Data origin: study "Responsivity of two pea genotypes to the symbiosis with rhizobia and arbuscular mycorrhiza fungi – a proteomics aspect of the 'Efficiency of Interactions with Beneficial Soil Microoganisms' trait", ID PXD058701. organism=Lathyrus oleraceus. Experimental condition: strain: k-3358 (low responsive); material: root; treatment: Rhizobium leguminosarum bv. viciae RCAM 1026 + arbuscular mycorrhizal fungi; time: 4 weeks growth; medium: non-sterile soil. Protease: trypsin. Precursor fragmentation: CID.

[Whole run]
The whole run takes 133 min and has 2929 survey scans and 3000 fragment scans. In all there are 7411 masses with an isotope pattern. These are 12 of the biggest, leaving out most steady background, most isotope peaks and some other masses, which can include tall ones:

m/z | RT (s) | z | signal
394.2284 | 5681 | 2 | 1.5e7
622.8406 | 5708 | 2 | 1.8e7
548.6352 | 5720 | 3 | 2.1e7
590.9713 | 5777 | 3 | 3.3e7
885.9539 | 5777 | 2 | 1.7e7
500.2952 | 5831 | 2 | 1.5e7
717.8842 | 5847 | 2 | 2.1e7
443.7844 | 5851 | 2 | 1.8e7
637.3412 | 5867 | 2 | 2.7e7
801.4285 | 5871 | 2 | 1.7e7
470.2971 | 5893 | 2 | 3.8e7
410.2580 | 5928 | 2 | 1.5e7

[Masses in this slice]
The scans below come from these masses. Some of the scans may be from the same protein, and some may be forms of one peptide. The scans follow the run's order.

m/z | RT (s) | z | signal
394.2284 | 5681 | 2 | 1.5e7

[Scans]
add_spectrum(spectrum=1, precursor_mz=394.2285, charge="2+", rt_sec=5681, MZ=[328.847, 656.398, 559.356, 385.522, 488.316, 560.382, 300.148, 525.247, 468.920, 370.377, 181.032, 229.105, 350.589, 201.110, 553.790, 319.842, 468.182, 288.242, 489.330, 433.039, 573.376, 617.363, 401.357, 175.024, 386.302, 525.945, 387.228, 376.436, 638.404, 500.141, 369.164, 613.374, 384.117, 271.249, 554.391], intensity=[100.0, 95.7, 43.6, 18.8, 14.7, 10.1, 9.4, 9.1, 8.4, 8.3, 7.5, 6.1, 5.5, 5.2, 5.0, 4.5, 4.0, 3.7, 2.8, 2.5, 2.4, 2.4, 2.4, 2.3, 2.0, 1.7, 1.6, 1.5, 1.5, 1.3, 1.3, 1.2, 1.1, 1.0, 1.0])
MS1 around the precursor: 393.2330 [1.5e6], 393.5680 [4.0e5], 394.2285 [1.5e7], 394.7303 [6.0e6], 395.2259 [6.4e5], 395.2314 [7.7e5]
Ions assigned: 201.110 [a2]; 229.105 [b2]; 300.148 [b3]; 369.164 [b4-H2O]; 488.316 [y4]; 559.356 [y5]; 638.404 [y6-H2O]; 656.398 [y6]
Interpretation: MPASLIR
Posterior probability: 95%

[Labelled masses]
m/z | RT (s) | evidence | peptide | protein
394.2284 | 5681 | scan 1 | MPASLIR | Peroxidase (A0A9D5GZU7)